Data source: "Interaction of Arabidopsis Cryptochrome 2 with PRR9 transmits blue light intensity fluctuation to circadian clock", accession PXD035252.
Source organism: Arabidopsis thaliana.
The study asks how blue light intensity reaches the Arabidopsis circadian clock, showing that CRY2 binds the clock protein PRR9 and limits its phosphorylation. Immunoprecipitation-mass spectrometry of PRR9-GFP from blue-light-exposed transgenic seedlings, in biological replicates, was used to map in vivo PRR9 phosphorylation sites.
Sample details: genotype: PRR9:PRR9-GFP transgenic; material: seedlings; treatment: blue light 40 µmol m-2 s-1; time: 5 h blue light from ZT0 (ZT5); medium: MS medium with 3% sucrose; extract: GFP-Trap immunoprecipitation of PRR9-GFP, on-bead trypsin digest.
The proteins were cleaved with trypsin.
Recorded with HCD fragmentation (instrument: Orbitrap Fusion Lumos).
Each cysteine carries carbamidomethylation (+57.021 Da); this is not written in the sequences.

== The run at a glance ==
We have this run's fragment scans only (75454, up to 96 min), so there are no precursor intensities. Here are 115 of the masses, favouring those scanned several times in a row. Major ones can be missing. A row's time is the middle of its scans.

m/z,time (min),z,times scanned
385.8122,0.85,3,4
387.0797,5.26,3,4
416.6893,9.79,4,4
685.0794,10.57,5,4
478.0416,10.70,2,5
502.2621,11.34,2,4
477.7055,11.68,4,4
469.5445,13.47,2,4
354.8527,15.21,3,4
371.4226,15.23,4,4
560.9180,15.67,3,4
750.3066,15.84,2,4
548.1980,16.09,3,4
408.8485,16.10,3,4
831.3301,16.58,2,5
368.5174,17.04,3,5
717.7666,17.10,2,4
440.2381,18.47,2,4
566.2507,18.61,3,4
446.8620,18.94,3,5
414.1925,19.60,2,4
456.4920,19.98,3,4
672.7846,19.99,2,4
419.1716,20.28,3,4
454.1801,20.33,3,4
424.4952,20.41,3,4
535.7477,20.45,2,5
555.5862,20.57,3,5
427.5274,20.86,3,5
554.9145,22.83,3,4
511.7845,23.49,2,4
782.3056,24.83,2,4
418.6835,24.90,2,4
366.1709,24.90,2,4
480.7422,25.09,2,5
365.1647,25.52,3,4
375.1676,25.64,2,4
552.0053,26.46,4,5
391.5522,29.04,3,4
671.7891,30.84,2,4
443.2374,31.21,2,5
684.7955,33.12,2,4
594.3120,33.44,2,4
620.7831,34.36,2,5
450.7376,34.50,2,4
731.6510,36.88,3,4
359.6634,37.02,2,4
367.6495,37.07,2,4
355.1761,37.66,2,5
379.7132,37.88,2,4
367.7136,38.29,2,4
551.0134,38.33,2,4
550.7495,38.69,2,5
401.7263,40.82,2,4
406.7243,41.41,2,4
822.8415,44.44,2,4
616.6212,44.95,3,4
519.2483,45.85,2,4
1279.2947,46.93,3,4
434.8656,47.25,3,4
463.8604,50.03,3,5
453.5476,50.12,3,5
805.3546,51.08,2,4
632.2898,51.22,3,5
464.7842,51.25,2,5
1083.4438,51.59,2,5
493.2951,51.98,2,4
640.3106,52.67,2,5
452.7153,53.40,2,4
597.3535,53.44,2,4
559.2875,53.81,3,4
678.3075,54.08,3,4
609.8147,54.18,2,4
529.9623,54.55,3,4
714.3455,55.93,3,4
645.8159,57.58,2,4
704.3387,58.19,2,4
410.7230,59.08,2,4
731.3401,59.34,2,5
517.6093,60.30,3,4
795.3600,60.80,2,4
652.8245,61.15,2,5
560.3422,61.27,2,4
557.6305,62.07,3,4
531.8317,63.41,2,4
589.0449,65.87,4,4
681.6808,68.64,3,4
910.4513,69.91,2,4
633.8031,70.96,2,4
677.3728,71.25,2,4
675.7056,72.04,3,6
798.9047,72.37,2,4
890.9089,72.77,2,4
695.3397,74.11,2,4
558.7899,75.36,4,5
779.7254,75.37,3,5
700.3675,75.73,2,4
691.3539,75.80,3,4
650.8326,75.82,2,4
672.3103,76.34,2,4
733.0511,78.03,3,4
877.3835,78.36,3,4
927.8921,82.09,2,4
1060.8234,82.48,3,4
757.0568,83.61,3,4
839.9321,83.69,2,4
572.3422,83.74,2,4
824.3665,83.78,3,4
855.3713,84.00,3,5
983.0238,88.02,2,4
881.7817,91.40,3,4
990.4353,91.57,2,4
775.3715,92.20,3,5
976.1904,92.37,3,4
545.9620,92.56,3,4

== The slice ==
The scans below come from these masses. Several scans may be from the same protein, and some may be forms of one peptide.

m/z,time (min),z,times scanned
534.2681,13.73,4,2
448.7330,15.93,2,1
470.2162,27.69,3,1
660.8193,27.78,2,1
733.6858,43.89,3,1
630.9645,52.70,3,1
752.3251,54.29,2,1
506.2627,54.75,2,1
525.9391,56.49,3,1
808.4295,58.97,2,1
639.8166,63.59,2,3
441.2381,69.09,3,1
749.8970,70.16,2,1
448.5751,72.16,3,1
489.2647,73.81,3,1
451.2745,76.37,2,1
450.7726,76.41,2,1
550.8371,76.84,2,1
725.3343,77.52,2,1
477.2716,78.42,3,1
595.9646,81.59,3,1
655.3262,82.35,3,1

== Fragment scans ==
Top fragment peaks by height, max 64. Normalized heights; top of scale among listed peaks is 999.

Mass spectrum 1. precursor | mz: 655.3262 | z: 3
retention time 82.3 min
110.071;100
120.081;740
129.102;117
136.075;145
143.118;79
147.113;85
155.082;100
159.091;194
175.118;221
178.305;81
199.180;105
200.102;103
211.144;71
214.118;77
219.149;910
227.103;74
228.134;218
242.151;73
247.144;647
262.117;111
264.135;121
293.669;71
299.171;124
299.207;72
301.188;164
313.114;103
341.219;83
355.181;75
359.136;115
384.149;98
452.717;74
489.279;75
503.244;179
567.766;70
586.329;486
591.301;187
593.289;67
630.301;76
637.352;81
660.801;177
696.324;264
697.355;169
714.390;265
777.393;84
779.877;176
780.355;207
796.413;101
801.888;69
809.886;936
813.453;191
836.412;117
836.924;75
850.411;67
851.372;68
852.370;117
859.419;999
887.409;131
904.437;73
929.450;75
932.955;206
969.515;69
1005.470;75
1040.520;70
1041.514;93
Ranking: {"VFVGGLAWETPTDEMRR": "very high"}
Source protein: F3F9.20 (Q9M9E6)
Interpreted peaks: 859.419 [y15^2+], 809.886 [y14^2+], 219.149 [a2], 120.081 [F immonium], 247.144 [b2], 696.324 [y11^2+], 175.118 [y1], 228.134 [internal-GGL], 932.955 [y16^2+], 159.091 [W immonium], 591.301 [y4], 503.244 [y8^2+], 660.801 [y10^2+], 887.409 [y7-17], 299.171 [internal-GGLA], 214.118 [internal-VGG], 1005.470 [y8], 452.717 [y7^2+], 904.437 [y7], 242.151 [internal-GLA], 567.766 [y9^2+], 850.411 [y15-18^2+]

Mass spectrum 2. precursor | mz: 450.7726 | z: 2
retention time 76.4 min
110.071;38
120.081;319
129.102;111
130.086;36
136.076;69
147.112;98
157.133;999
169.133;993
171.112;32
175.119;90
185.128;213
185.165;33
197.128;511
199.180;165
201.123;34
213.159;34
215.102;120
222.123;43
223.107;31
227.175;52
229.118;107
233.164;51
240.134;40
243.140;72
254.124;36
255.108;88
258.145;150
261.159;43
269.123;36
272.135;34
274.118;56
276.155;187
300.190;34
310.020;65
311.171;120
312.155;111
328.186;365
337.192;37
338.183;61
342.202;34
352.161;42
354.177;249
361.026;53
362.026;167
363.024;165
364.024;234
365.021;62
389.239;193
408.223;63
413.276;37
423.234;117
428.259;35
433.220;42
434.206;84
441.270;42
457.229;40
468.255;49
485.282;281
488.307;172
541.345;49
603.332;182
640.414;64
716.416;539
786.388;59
Ranking: {"AILDVLEK": "very high"}
Source protein: Rho termination factor-like N-terminal domain-containing protein (C24_LOCUS18486, A0A5S9XU06)
Interpreted peaks: 157.133 [a2], 716.416 [y6], 328.186 [internal-LDV], 185.128 [b2], 389.239 [y3], 276.155 [y2], 603.332 [y5], 488.307 [y4], 258.145 [y2-18], 129.102 [y1-18], 147.112 [y1], 441.270 [internal-ILDV], 457.229 [internal-DVLE], 130.086 [y1-17], 342.202 [internal-ILD]

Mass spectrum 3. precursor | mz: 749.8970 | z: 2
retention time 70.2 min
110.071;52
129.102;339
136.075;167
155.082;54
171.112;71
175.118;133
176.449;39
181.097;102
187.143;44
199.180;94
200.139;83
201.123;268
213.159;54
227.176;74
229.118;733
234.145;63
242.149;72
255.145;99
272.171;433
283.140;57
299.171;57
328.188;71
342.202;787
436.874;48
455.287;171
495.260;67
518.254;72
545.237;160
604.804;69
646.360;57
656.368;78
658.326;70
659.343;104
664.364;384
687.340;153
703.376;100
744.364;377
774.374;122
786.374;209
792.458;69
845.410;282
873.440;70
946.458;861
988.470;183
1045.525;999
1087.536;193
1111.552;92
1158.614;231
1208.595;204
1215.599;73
Ranking: {"IGIQVDVDQNEIR": "high"}
Source protein: ATP-dependent RNA helicase DEAH11, chloroplastic (At4g01020, P0CE10) (or a close relative)
Interpreted peaks: 1087.536 [y9], 988.470 [y8], 175.118 [y1], 774.374 [y6], 659.343 [y5], 1215.599 [y10], 171.112 [b2], 873.440 [y7]
Apparently also in the isolation window: DLLIVTTGSQAEPR, 2+, precursor 750.41. Ions: 229.118 [b2], 272.171 [y2], 342.202 [b3], 455.287 [b4], 687.340 [y6], 744.364 [y7], 845.410 [y8], 946.458 [y9], 1045.525 [y10], 1158.614 [y11]

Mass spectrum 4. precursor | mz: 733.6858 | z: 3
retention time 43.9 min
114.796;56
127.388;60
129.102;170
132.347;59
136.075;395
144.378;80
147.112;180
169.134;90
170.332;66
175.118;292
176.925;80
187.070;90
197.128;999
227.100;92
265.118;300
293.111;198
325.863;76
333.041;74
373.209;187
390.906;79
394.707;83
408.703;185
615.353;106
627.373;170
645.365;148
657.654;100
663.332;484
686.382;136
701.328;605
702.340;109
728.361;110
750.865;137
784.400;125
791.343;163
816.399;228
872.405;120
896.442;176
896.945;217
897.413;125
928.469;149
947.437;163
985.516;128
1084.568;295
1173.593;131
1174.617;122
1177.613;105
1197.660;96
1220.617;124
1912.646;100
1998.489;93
Ranking: unassigned

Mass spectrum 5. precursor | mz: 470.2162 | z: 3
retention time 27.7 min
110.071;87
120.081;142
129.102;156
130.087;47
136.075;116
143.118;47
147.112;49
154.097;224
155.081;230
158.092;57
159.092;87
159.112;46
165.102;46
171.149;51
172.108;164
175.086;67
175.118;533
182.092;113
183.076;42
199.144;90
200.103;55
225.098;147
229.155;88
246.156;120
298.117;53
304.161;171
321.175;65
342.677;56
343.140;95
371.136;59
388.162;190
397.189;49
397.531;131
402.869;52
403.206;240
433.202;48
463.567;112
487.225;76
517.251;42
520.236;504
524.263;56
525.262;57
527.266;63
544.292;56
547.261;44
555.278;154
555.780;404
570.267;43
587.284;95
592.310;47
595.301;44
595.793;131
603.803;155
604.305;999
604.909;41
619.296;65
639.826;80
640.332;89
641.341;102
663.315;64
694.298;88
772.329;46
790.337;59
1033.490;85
Ranking: {"SHYVTDSVSEER": "very high"}
Source protein: Eukaryotic translation initiation factor NCBP (NCBP, Q9FK59)
Interpreted peaks: 175.118 [y1], 520.236 [y4], 388.162 [b3], 304.161 [y2], 225.098 [b2], 136.075 [Y immonium], 110.071 [H immonium], 487.225 [b4], 619.296 [y5], 790.337 [b7], 158.092 [y1-17], 433.202 [y3], 772.329 [b7-18], 570.267 [b5-18]

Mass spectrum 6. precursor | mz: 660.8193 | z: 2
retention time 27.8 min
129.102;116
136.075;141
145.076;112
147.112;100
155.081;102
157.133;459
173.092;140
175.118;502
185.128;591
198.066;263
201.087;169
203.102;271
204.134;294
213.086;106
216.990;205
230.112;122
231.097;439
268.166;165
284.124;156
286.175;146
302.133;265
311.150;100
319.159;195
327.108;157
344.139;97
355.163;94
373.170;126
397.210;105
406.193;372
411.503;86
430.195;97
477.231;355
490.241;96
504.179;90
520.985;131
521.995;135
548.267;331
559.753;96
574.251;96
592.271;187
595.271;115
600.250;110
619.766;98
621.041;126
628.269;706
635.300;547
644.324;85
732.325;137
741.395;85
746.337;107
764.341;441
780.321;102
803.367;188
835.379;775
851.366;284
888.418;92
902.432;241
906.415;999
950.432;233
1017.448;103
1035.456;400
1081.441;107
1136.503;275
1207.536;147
Ranking: {"LATEAAESAASDGK": "very high"}
Source protein: Alanine--tRNA ligase (ALATS, P36428)
Interpreted peaks: 906.415 [y10], 835.379 [y9], 185.128 [b2], 635.300 [y7], 157.133 [a2], 764.341 [y8], 231.097 [internal-TE], 1035.456 [y11], 406.193 [y4], 477.231 [y5], 548.267 [y6], 204.134 [y2], 1136.503 [y12], 203.102 [internal-TE-28], 302.133 [y3-17], 319.159 [y3], 201.087 [internal-EA], 268.166 [b3-18], 1207.536 [y13], 286.175 [b3], 173.092 [internal-AT], 373.170 [internal-ATEA], 230.112 [internal-SAA], 129.102 [y1-18], 595.271 [y13-18^2+], 746.337 [y8-18], 213.086 [internal-TE-18], 397.210 [b4-18], 1017.448 [y11-18], 155.081 [internal-AT-18], 147.112 [y1], 559.753 [y12-18^2+]

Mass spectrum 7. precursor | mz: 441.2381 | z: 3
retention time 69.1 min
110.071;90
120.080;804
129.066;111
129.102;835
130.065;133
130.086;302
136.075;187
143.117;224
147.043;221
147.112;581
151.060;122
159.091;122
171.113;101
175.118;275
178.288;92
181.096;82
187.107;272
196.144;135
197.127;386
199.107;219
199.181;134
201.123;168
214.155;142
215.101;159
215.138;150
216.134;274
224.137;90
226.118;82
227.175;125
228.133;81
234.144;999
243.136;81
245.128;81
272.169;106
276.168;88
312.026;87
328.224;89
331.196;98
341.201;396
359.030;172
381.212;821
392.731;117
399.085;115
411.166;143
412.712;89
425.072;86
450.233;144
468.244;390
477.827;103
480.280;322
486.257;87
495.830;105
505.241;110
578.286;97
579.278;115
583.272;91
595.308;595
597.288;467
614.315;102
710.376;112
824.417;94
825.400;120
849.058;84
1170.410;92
Ranking: {"QIKDELDVFSK": "very high"}
Source protein: Alanine--tRNA ligase (ALATS, P36428)
Interpreted peaks: 234.144 [y2], 129.102 [y1-18], 381.212 [y3], 120.080 [F immonium], 595.308 [y5], 147.112 [y1], 597.288 [b5-17], 468.244 [b4-17], 480.280 [y4], 130.086 [y1-17], 216.134 [y2-18], 187.107 [internal-DV-28], 215.101 [internal-DV], 214.155 [a2], 825.400 [b7-17], 710.376 [b6-17], 614.315 [b5], 578.286 [y5-17], 824.417 [b7-18], 224.137 [b2-18], 412.712 [b7-18^2+], 486.257 [internal-IKDE], 243.136 [b4^2+]

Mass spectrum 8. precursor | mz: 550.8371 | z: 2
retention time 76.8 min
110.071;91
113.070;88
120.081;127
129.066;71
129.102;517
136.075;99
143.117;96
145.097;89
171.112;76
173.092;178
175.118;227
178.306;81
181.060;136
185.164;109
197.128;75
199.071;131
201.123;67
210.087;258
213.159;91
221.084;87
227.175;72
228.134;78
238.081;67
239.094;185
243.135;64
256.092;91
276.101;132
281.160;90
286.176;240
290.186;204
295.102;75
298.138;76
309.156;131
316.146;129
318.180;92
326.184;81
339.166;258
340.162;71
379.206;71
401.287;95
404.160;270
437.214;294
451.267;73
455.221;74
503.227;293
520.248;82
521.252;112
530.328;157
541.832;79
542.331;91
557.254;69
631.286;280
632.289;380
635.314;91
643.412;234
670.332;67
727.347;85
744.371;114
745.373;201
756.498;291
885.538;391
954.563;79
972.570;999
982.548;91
Ranking: {"KSELLELIR": "very high"}
Source protein: Rho termination factor-like N-terminal domain-containing protein (C24_LOCUS18486, A0A5S9XU06)
Interpreted peaks: 972.570 [y8], 885.538 [y7], 756.498 [y6], 286.176 [b5^2+], 643.412 [y5], 175.118 [y1], 530.328 [y4], 401.287 [y3], 542.331 [p-18^2+ M+1], 541.832 [p-18^2+], 954.563 [y8-18]

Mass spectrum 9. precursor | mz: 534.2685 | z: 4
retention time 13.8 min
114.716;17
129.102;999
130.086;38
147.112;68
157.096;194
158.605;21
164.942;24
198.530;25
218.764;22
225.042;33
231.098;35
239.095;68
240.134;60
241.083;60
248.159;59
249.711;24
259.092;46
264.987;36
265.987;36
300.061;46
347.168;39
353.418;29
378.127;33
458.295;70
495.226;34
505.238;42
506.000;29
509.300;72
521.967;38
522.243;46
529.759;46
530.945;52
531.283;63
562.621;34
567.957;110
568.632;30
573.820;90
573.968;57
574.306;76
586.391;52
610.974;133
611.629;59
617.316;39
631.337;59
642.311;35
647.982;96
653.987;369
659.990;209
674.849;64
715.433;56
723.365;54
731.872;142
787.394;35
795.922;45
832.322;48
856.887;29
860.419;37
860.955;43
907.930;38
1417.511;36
Ranking: {"GVEEEKNSDESSKEKPLTK": "very high"}
Source protein: Rho termination factor-like N-terminal domain-containing protein (C24_LOCUS18486, A0A5S9XU06)
Interpreted peaks: 129.102 [a2], 659.990 [y17^3+], 157.096 [b2], 731.872 [y13^2+], 573.820 [y10^2+], 574.306 [y15^3+ M+1], 509.300 [y9^2+], 458.295 [y4], 147.112 [y1], 674.849 [y12^2+], 531.283 [y14^3+ M+1], 241.083 [internal-EE-18], 248.159 [y2], 631.337 [y11^2+], 573.968 [y15^3+], 715.433 [y6], 723.365 [y13-17^2+], 530.945 [y14^3+], 586.391 [y5], 529.759 [p-18^4+], 259.092 [internal-EE], 795.922 [y14^2+], 130.086 [y1-17], 231.098 [internal-EE-28]

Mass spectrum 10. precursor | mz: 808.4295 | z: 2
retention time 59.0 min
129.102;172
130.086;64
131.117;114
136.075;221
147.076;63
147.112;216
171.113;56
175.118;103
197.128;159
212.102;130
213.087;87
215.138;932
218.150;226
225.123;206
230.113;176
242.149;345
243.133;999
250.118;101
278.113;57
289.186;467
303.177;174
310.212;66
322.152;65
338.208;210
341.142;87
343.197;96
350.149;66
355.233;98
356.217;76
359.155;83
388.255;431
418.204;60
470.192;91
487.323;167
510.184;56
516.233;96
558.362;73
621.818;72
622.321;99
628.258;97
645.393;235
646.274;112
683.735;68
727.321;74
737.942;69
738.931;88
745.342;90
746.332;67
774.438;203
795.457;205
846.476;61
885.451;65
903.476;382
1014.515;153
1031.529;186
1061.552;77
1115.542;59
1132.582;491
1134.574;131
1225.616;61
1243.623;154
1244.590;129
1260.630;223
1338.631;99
Ranking: {"ELLQTQEESAVVAAK": "very high"}
Source protein: Transcription factor TCP14 (TCP14, Q93Z00)
Interpreted peaks: 243.133 [b2], 215.138 [a2], 1132.582 [y11], 289.186 [y3], 388.255 [y4], 903.476 [y9], 242.149 [internal-LQ], 645.393 [y7], 218.150 [y2], 1260.630 [y12], 147.112 [y1], 338.208 [b3-18], 225.123 [b2-18], 774.438 [y8], 1031.529 [y10], 230.113 [internal-QT], 129.102 [y1-18], 487.323 [y5], 1243.623 [y12-17], 1014.515 [y10-17], 212.102 [internal-QT-18], 622.321 [y12-18^2+ M+1], 355.233 [internal-LLQ], 343.197 [internal-LQT], 359.155 [internal-TQE], 356.217 [b3], 558.362 [y6], 621.818 [y12-18^2+], 130.086 [y1-17], 171.113 [internal-AV]

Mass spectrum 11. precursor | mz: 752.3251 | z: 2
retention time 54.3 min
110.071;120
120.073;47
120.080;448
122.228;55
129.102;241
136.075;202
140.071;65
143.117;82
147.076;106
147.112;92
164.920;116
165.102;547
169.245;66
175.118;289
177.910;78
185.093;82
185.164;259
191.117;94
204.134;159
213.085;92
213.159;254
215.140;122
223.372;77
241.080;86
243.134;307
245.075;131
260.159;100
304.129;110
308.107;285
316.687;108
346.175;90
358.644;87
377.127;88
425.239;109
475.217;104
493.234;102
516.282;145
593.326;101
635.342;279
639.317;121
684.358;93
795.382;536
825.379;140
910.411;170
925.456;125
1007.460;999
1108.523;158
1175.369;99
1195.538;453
Ranking: {"FCSTPDCPSIYR selected as M+1": "very high"}
Source protein: ATP-dependent RNA helicase DEAH11, chloroplastic (At4g01020, P0CE10)
Interpreted peaks: 1007.460 [y8], 795.382 [y6], 1195.538 [y10], 120.080 [F immonium], 175.118 [y1], 308.107 [b2], 635.342 [y5], 136.075 [Y immonium], 910.411 [y7], 1108.523 [y9], 213.085 [internal-PD], 377.127 [b3-18], 185.093 [internal-PS]

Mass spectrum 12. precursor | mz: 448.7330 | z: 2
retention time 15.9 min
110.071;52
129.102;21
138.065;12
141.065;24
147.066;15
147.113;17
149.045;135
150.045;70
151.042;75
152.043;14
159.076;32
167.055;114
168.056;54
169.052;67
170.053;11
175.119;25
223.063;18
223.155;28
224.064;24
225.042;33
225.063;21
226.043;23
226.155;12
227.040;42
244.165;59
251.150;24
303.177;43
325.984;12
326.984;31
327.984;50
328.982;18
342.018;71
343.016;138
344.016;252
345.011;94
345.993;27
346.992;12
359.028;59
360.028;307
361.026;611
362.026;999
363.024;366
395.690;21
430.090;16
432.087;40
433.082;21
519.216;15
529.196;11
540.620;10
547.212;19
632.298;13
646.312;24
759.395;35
Ranking: {"HLEVDQR": "high"}
Source protein: ATP-dependent RNA helicase DEAH11, chloroplastic (At4g01020, P0CE10) (or a close relative)
Interpreted peaks: 110.071 [H immonium], 303.177 [y2], 759.395 [y6], 223.155 [a2], 175.119 [y1], 251.150 [b2], 646.312 [y5]

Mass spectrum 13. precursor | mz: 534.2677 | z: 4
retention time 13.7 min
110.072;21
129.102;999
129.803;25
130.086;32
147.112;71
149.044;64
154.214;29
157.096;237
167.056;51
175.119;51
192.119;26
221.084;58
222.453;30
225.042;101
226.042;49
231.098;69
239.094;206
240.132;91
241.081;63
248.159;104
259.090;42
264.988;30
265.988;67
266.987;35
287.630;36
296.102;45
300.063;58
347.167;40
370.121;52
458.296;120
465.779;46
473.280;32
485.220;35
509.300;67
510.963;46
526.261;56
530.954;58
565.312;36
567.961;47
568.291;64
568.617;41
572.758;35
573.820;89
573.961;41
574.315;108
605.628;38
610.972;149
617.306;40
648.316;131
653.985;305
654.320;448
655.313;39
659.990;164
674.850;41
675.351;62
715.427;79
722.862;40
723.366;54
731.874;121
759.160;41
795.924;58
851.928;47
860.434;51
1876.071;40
The same precursor as scan 9 and at about the same time. Recurring here: that scan's y9^2+, y10^2+, y12^2+, y13^2+, y14^2+, y14^3+, y15^3+ and y17^3+.
Ranking: {"GVEEEKNSDESSKEKPLTK": "very high"}
Source protein: Rho termination factor-like N-terminal domain-containing protein (C24_LOCUS18486, A0A5S9XU06)
Interpreted peaks: 129.102 [a2], 157.096 [b2], 659.990 [y17^3+], 731.874 [y13^2+], 458.296 [y4], 248.159 [y2], 573.820 [y10^2+], 715.427 [y6], 147.112 [y1], 231.098 [internal-EE-28], 509.300 [y9^2+], 241.081 [internal-EE-18], 675.351 [y12^2+ M+1], 795.924 [y14^2+], 530.954 [y14^3+], 723.366 [y13-17^2+], 860.434 [y15^2+], 851.928 [y15-17^2+], 465.779 [y8^2+], 259.090 [internal-EE], 674.850 [y12^2+], 573.961 [y15^3+], 722.862 [y13-18^2+], 565.312 [y10-17^2+], 130.086 [y1-17]

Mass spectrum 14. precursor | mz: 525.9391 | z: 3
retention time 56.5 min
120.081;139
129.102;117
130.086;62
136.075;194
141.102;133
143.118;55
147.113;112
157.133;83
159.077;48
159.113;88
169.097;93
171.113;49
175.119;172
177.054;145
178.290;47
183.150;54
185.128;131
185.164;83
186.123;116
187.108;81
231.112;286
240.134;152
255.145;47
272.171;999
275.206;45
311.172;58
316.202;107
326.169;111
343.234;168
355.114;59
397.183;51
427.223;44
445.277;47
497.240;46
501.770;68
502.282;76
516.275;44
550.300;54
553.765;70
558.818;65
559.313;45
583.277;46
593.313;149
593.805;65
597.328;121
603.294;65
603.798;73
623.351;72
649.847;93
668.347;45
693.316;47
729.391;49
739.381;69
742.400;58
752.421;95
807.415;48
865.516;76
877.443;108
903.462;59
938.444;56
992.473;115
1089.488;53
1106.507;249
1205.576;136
Ranking: {"VSALVNDALECEKK": "very high"}
Source protein: ATP-dependent RNA helicase DEAH11, chloroplastic (At4g01020, P0CE10) (or a close relative)
Interpreted peaks: 1106.507 [y9], 240.134 [b3-18], 1205.576 [y10], 129.102 [y1-18], 992.473 [y8], 147.113 [y1], 877.443 [y7], 169.097 [b2-18], 159.113 [a2], 187.108 [b2], 603.798 [y10^2+ M+1], 553.765 [y9^2+], 603.294 [y10^2+], 130.086 [y1-17], 1089.488 [y9-17], 693.316 [y5], 275.206 [y2]

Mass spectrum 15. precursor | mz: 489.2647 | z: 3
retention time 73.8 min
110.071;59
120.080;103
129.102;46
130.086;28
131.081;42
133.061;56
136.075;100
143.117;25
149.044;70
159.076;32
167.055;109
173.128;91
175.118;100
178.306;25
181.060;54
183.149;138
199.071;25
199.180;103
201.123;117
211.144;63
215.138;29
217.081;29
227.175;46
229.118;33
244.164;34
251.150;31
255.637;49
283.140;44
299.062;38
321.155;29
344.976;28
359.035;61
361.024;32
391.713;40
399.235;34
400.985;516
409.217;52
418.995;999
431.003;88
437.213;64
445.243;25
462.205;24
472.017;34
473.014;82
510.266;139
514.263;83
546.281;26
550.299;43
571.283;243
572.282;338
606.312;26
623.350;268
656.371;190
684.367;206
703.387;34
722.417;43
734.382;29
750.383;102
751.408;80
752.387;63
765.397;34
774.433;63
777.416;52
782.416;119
Ranking: {"RLEDGLPIYAYR": "very high"}
Source protein: ATP-dependent RNA helicase DEAH11, chloroplastic (At4g01020, P0CE10) (or a close relative)
Interpreted peaks: 572.282 [y4], 571.283 [b5], 684.367 [b6], 656.371 [a6], 782.416 [y6], 175.118 [y1], 136.075 [Y immonium], 514.263 [b4], 409.217 [y3], 391.713 [y6^2+], 765.397 [y6-17], 399.235 [b3], 321.155 [y2-17], 445.243 [internal-PIYA]

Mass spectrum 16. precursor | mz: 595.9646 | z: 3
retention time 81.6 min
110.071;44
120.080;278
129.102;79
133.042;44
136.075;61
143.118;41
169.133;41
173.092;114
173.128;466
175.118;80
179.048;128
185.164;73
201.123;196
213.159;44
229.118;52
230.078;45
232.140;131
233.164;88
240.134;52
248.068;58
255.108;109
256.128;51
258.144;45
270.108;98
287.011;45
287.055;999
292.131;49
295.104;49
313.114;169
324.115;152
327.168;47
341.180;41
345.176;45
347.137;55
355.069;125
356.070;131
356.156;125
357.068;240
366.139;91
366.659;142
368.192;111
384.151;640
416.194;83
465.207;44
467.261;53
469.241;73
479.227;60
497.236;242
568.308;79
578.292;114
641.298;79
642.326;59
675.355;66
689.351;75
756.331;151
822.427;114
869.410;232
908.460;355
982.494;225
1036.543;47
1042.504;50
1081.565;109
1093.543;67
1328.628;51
Ranking: {"SLSGISCVIIDEAHER": "very high"}
Source protein: ATP-dependent RNA helicase DEAH11, chloroplastic (At4g01020, P0CE10) (or a close relative)
Interpreted peaks: 173.128 [a2], 869.410 [y7], 982.494 [y8], 201.123 [b2], 756.331 [y6], 1081.565 [y9], 175.118 [y1], 641.298 [y5], 347.137 [internal-SCV], 240.134 [internal-LSG-18], 1328.628 [y11], 327.168 [b4-18], 345.176 [b4], 258.144 [internal-LSG], 133.042 [C(cam) immonium], 110.071 [H immonium]

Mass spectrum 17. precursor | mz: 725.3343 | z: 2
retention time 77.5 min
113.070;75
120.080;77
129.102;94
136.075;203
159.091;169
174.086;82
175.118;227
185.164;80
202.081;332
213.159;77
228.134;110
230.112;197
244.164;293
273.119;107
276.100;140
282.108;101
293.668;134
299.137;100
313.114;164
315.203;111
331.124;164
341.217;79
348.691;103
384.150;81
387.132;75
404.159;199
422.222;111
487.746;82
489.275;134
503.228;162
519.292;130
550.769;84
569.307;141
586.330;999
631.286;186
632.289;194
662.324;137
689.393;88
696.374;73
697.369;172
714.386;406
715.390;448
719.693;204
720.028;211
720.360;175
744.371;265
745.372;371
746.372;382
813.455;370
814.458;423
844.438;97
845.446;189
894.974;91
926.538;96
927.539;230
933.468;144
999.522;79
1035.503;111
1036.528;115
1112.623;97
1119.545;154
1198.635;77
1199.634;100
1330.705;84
Ranking: {"NSEWDEAVGFAPK": "very high"}
Source protein: MACPF domain-containing protein At4g24290 (At4g24290, Q9STW5)
Interpreted peaks: 202.081 [b2], 244.164 [y2], 159.091 [W immonium], 331.124 [b3], 313.114 [b3-18], 1119.545 [y10], 933.468 [y9], 519.292 [y5], 315.203 [y3], 129.102 [y1-18], 689.393 [y7], 174.086 [a2], 120.080 [F immonium]

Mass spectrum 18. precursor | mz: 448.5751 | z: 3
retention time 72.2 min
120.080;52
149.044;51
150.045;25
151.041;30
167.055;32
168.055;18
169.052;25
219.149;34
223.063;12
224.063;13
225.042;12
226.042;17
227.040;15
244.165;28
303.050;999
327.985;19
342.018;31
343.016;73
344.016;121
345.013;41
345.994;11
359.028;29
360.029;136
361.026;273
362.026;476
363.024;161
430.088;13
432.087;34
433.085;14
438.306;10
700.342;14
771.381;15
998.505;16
Ranking: {"VFVGGLAWETHK": "high"}
Source protein: a variant or close relative of F3F9.20 (Q9M9E6)
Interpreted peaks: 120.080 [F immonium], 219.149 [a2], 998.505 [y9], 771.381 [y6], 700.342 [y5]

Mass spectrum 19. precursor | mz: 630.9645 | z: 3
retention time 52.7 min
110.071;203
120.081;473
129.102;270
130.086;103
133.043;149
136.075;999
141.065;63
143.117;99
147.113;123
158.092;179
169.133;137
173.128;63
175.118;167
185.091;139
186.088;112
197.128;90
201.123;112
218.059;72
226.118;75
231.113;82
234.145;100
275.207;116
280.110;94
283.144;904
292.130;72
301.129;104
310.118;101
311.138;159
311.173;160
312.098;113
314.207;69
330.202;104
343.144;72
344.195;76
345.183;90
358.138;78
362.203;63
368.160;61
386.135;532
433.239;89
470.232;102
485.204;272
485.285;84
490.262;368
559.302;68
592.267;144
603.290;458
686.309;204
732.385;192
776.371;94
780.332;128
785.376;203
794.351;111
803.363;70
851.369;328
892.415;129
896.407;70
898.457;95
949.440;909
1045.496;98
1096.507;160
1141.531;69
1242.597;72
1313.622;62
Ranking: {"NATSGFATENIVSEHGEK": "very high"}
Source protein: Serine/threonine-protein kinase BSK7 (BSK7, F4I3M3)
Interpreted peaks: 120.081 [F immonium], 129.102 [y1-18], 686.309 [y6], 785.376 [y7], 110.071 [H immonium], 158.092 [a2], 147.113 [y1], 186.088 [b2], 130.086 [y1-17], 470.232 [y4], 898.457 [y8], 1242.597 [y11], 1141.531 [y10], 1313.622 [y12]
Apparently also in the isolation window: YFGCELGAQSK, 2+, precursor 630.29. Ions: 234.145 [y2], 311.138 [b2], 362.203 [y3], 368.160 [b3], 433.239 [y4], 490.262 [y5], 732.385 [y7], 892.415 [y8], 949.440 [y9], 1096.507 [y10]

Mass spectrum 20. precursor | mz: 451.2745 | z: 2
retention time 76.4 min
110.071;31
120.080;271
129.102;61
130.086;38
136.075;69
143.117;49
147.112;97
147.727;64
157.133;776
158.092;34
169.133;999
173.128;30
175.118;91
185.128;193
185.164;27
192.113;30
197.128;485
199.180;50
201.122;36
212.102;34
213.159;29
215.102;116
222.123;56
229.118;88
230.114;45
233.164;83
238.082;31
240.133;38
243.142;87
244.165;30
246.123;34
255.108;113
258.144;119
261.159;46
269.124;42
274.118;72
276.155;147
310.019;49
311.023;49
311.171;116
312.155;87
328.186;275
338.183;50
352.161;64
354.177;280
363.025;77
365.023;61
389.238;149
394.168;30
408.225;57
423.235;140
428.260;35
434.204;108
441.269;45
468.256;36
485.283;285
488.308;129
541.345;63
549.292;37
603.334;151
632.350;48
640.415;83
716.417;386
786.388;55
Ranking: {"AILDVLEK selected as M+1": "very high"}
Source protein: Rho termination factor-like N-terminal domain-containing protein (C24_LOCUS18486, A0A5S9XU06)
Interpreted peaks: 157.133 [a2], 716.417 [y6], 328.186 [internal-LDV], 185.128 [b2], 603.334 [y5], 389.238 [y3], 276.155 [y2], 488.308 [y4], 258.144 [y2-18], 147.112 [y1], 129.102 [y1-18], 441.269 [internal-ILDV], 130.086 [y1-17]

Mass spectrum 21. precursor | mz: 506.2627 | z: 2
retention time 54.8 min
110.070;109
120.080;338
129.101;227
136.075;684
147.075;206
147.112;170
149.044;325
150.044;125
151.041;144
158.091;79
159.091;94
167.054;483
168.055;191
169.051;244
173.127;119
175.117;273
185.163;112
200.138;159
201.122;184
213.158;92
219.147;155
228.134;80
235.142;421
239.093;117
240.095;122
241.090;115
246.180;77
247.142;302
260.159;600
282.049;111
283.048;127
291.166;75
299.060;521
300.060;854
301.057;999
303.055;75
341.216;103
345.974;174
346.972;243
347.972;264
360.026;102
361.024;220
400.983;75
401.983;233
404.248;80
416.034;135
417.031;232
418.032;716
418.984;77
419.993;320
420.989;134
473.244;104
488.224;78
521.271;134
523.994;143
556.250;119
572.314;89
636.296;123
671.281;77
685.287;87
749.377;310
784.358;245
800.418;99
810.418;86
Ranking: {"YVIDSGMVK": "high"}
Source protein: ATP-dependent RNA helicase DEAH11, chloroplastic (At4g01020, P0CE10) (or a close relative)
Interpreted peaks: 136.075 [Y immonium], 235.142 [a2], 749.377 [y7], 129.101 [y1-18], 147.112 [y1], 521.271 [y5], 636.296 [y6], 246.180 [y2]

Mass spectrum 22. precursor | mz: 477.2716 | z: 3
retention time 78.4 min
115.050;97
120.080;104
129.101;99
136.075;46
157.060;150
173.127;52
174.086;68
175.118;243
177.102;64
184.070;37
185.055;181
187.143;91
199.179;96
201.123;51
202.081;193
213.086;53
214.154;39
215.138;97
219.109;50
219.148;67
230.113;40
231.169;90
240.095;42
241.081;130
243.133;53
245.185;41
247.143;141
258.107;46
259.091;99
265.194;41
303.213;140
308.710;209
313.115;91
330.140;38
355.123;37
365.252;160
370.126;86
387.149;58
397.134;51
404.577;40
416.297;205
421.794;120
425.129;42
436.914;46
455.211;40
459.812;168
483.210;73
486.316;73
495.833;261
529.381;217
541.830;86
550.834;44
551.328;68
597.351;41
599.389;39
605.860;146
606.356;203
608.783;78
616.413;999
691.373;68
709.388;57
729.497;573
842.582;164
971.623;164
Ranking: {"SNQEEIISLLKR": "very high"}
Source protein: Rho termination factor-like N-terminal domain-containing protein (C24_LOCUS18486, A0A5S9XU06)
Interpreted peaks: 616.413 [y5], 729.497 [y6], 175.118 [y1], 529.381 [y4], 308.710 [y5^2+], 416.297 [y3], 606.356 [y10-17^2+], 202.081 [b2], 185.055 [b2-17], 842.582 [y7], 971.623 [y8], 365.252 [y6^2+], 605.860 [y10-18^2+], 303.213 [y2], 241.081 [internal-EE-18], 421.794 [y7^2+], 259.091 [internal-EE], 215.138 [internal-EI-28], 313.115 [b3-17], 541.830 [y9-18^2+], 486.316 [y8^2+], 174.086 [a2], 387.149 [internal-QEE], 243.133 [internal-EI], 173.127 [internal-IS-28], 201.123 [internal-IS], 258.107 [internal-QE], 550.834 [y9^2+], 240.095 [internal-QE-18], 265.194 [y4^2+], 230.113 [internal-QE-28], 599.389 [y5-17], 330.140 [b3], 184.070 [b2-18]

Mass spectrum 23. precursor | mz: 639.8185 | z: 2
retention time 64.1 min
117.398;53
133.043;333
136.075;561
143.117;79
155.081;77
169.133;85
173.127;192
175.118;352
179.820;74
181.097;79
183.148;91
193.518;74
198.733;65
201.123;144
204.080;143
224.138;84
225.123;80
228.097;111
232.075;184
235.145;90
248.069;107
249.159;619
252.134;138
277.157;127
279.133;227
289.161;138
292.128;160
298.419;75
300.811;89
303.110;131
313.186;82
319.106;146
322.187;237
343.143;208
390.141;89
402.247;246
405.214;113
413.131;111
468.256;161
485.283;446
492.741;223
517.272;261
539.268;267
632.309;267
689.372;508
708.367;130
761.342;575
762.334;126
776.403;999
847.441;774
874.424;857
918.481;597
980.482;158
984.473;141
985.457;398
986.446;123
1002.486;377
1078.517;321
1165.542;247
Ranking: {"IYQLEDDLNR": "very high"}
Source protein: MACPF domain-containing protein At4g24290 (At4g24290, Q9STW5)
Interpreted peaks: 874.424 [y7], 249.159 [a2], 761.342 [y6], 136.075 [Y immonium], 985.457 [y8-17], 1002.486 [y8], 175.118 [y1], 632.309 [y5], 517.272 [y4], 1165.542 [y9], 402.247 [y3], 492.741 [y8-18^2+], 984.473 [y8-18], 289.161 [y2], 277.157 [b2], 405.214 [b3]

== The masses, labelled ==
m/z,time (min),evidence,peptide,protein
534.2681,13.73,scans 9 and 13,GVEEEKNSDESSKEKPLTK,Rho termination factor-like N-terminal domain-containing protein (A0A5S9XU06)
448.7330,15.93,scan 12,HLEVDQR,At4g01020 (or a close relative)
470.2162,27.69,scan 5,SHYVTDSVSEER,NCBP
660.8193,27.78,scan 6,LATEAAESAASDGK,ALATS
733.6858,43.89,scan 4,not assigned,-
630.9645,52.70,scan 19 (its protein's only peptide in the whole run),NATSGFATENIVSEHGEK,BSK7 (rests on one peptide)
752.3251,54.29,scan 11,FCSTPDCPSIYR selected as M+1,At4g01020
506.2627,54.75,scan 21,YVIDSGMVK,At4g01020 (or a close relative)
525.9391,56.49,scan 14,VSALVNDALECEKK,At4g01020 (or a close relative)
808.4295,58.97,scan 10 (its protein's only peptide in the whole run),ELLQTQEESAVVAAK,TCP14 (rests on one peptide)
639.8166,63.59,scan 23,IYQLEDDLNR,At4g24290
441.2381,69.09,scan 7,QIKDELDVFSK,ALATS
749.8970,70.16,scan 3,IGIQVDVDQNEIR,At4g01020 (or a close relative)
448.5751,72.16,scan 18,VFVGGLAWETHK,a variant or close relative of F3F9.20 (Q9M9E6)
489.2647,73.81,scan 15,RLEDGLPIYAYR,At4g01020 (or a close relative)
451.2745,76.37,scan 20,AILDVLEK selected as M+1,Rho termination factor-like N-terminal domain-containing protein (A0A5S9XU06)
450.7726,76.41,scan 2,AILDVLEK,Rho termination factor-like N-terminal domain-containing protein (A0A5S9XU06)
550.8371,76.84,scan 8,KSELLELIR,Rho termination factor-like N-terminal domain-containing protein (A0A5S9XU06)
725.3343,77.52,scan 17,NSEWDEAVGFAPK,At4g24290
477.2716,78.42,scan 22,SNQEEIISLLKR,Rho termination factor-like N-terminal domain-containing protein (A0A5S9XU06)
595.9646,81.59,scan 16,SLSGISCVIIDEAHER,At4g01020 (or a close relative)
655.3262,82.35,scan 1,VFVGGLAWETPTDEMRR,F3F9.20 (Q9M9E6)

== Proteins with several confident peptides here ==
- Scans 1 and 18: 2 peptides of F3F9.20 (Q9M9E6) or of its close relatives.
- Scans 2, 8, 9, 13, 20 and 22: 4 peptides of Rho termination factor-like N-terminal domain-containing protein (C24_LOCUS18486, A0A5S9XU06). These scans cover residues 91-102, 114-140 and 228-236 of its 238 residues.
- Scans 3, 11, 12, 14, 15, 16 and 21: 7 peptides of ATP-dependent RNA helicase DEAH11, chloroplastic (At4g01020, P0CE10). These scans cover residues 298-309, 414-429, 591-599, 990-1002, 1013-1026, 1057-1063 and 1648-1659 of its 1787 residues. 6 of the peptides could also come from a close relative.
- Scans 6 and 7: 2 peptides of Alanine--tRNA ligase (ALATS, P36428). These scans cover residues 701-711 and 880-893 of its 1003 residues.
- Scans 17 and 23: 2 peptides of MACPF domain-containing protein At4g24290 (At4g24290, Q9STW5). These scans cover residues 412-421 and 491-503 of its 606 residues.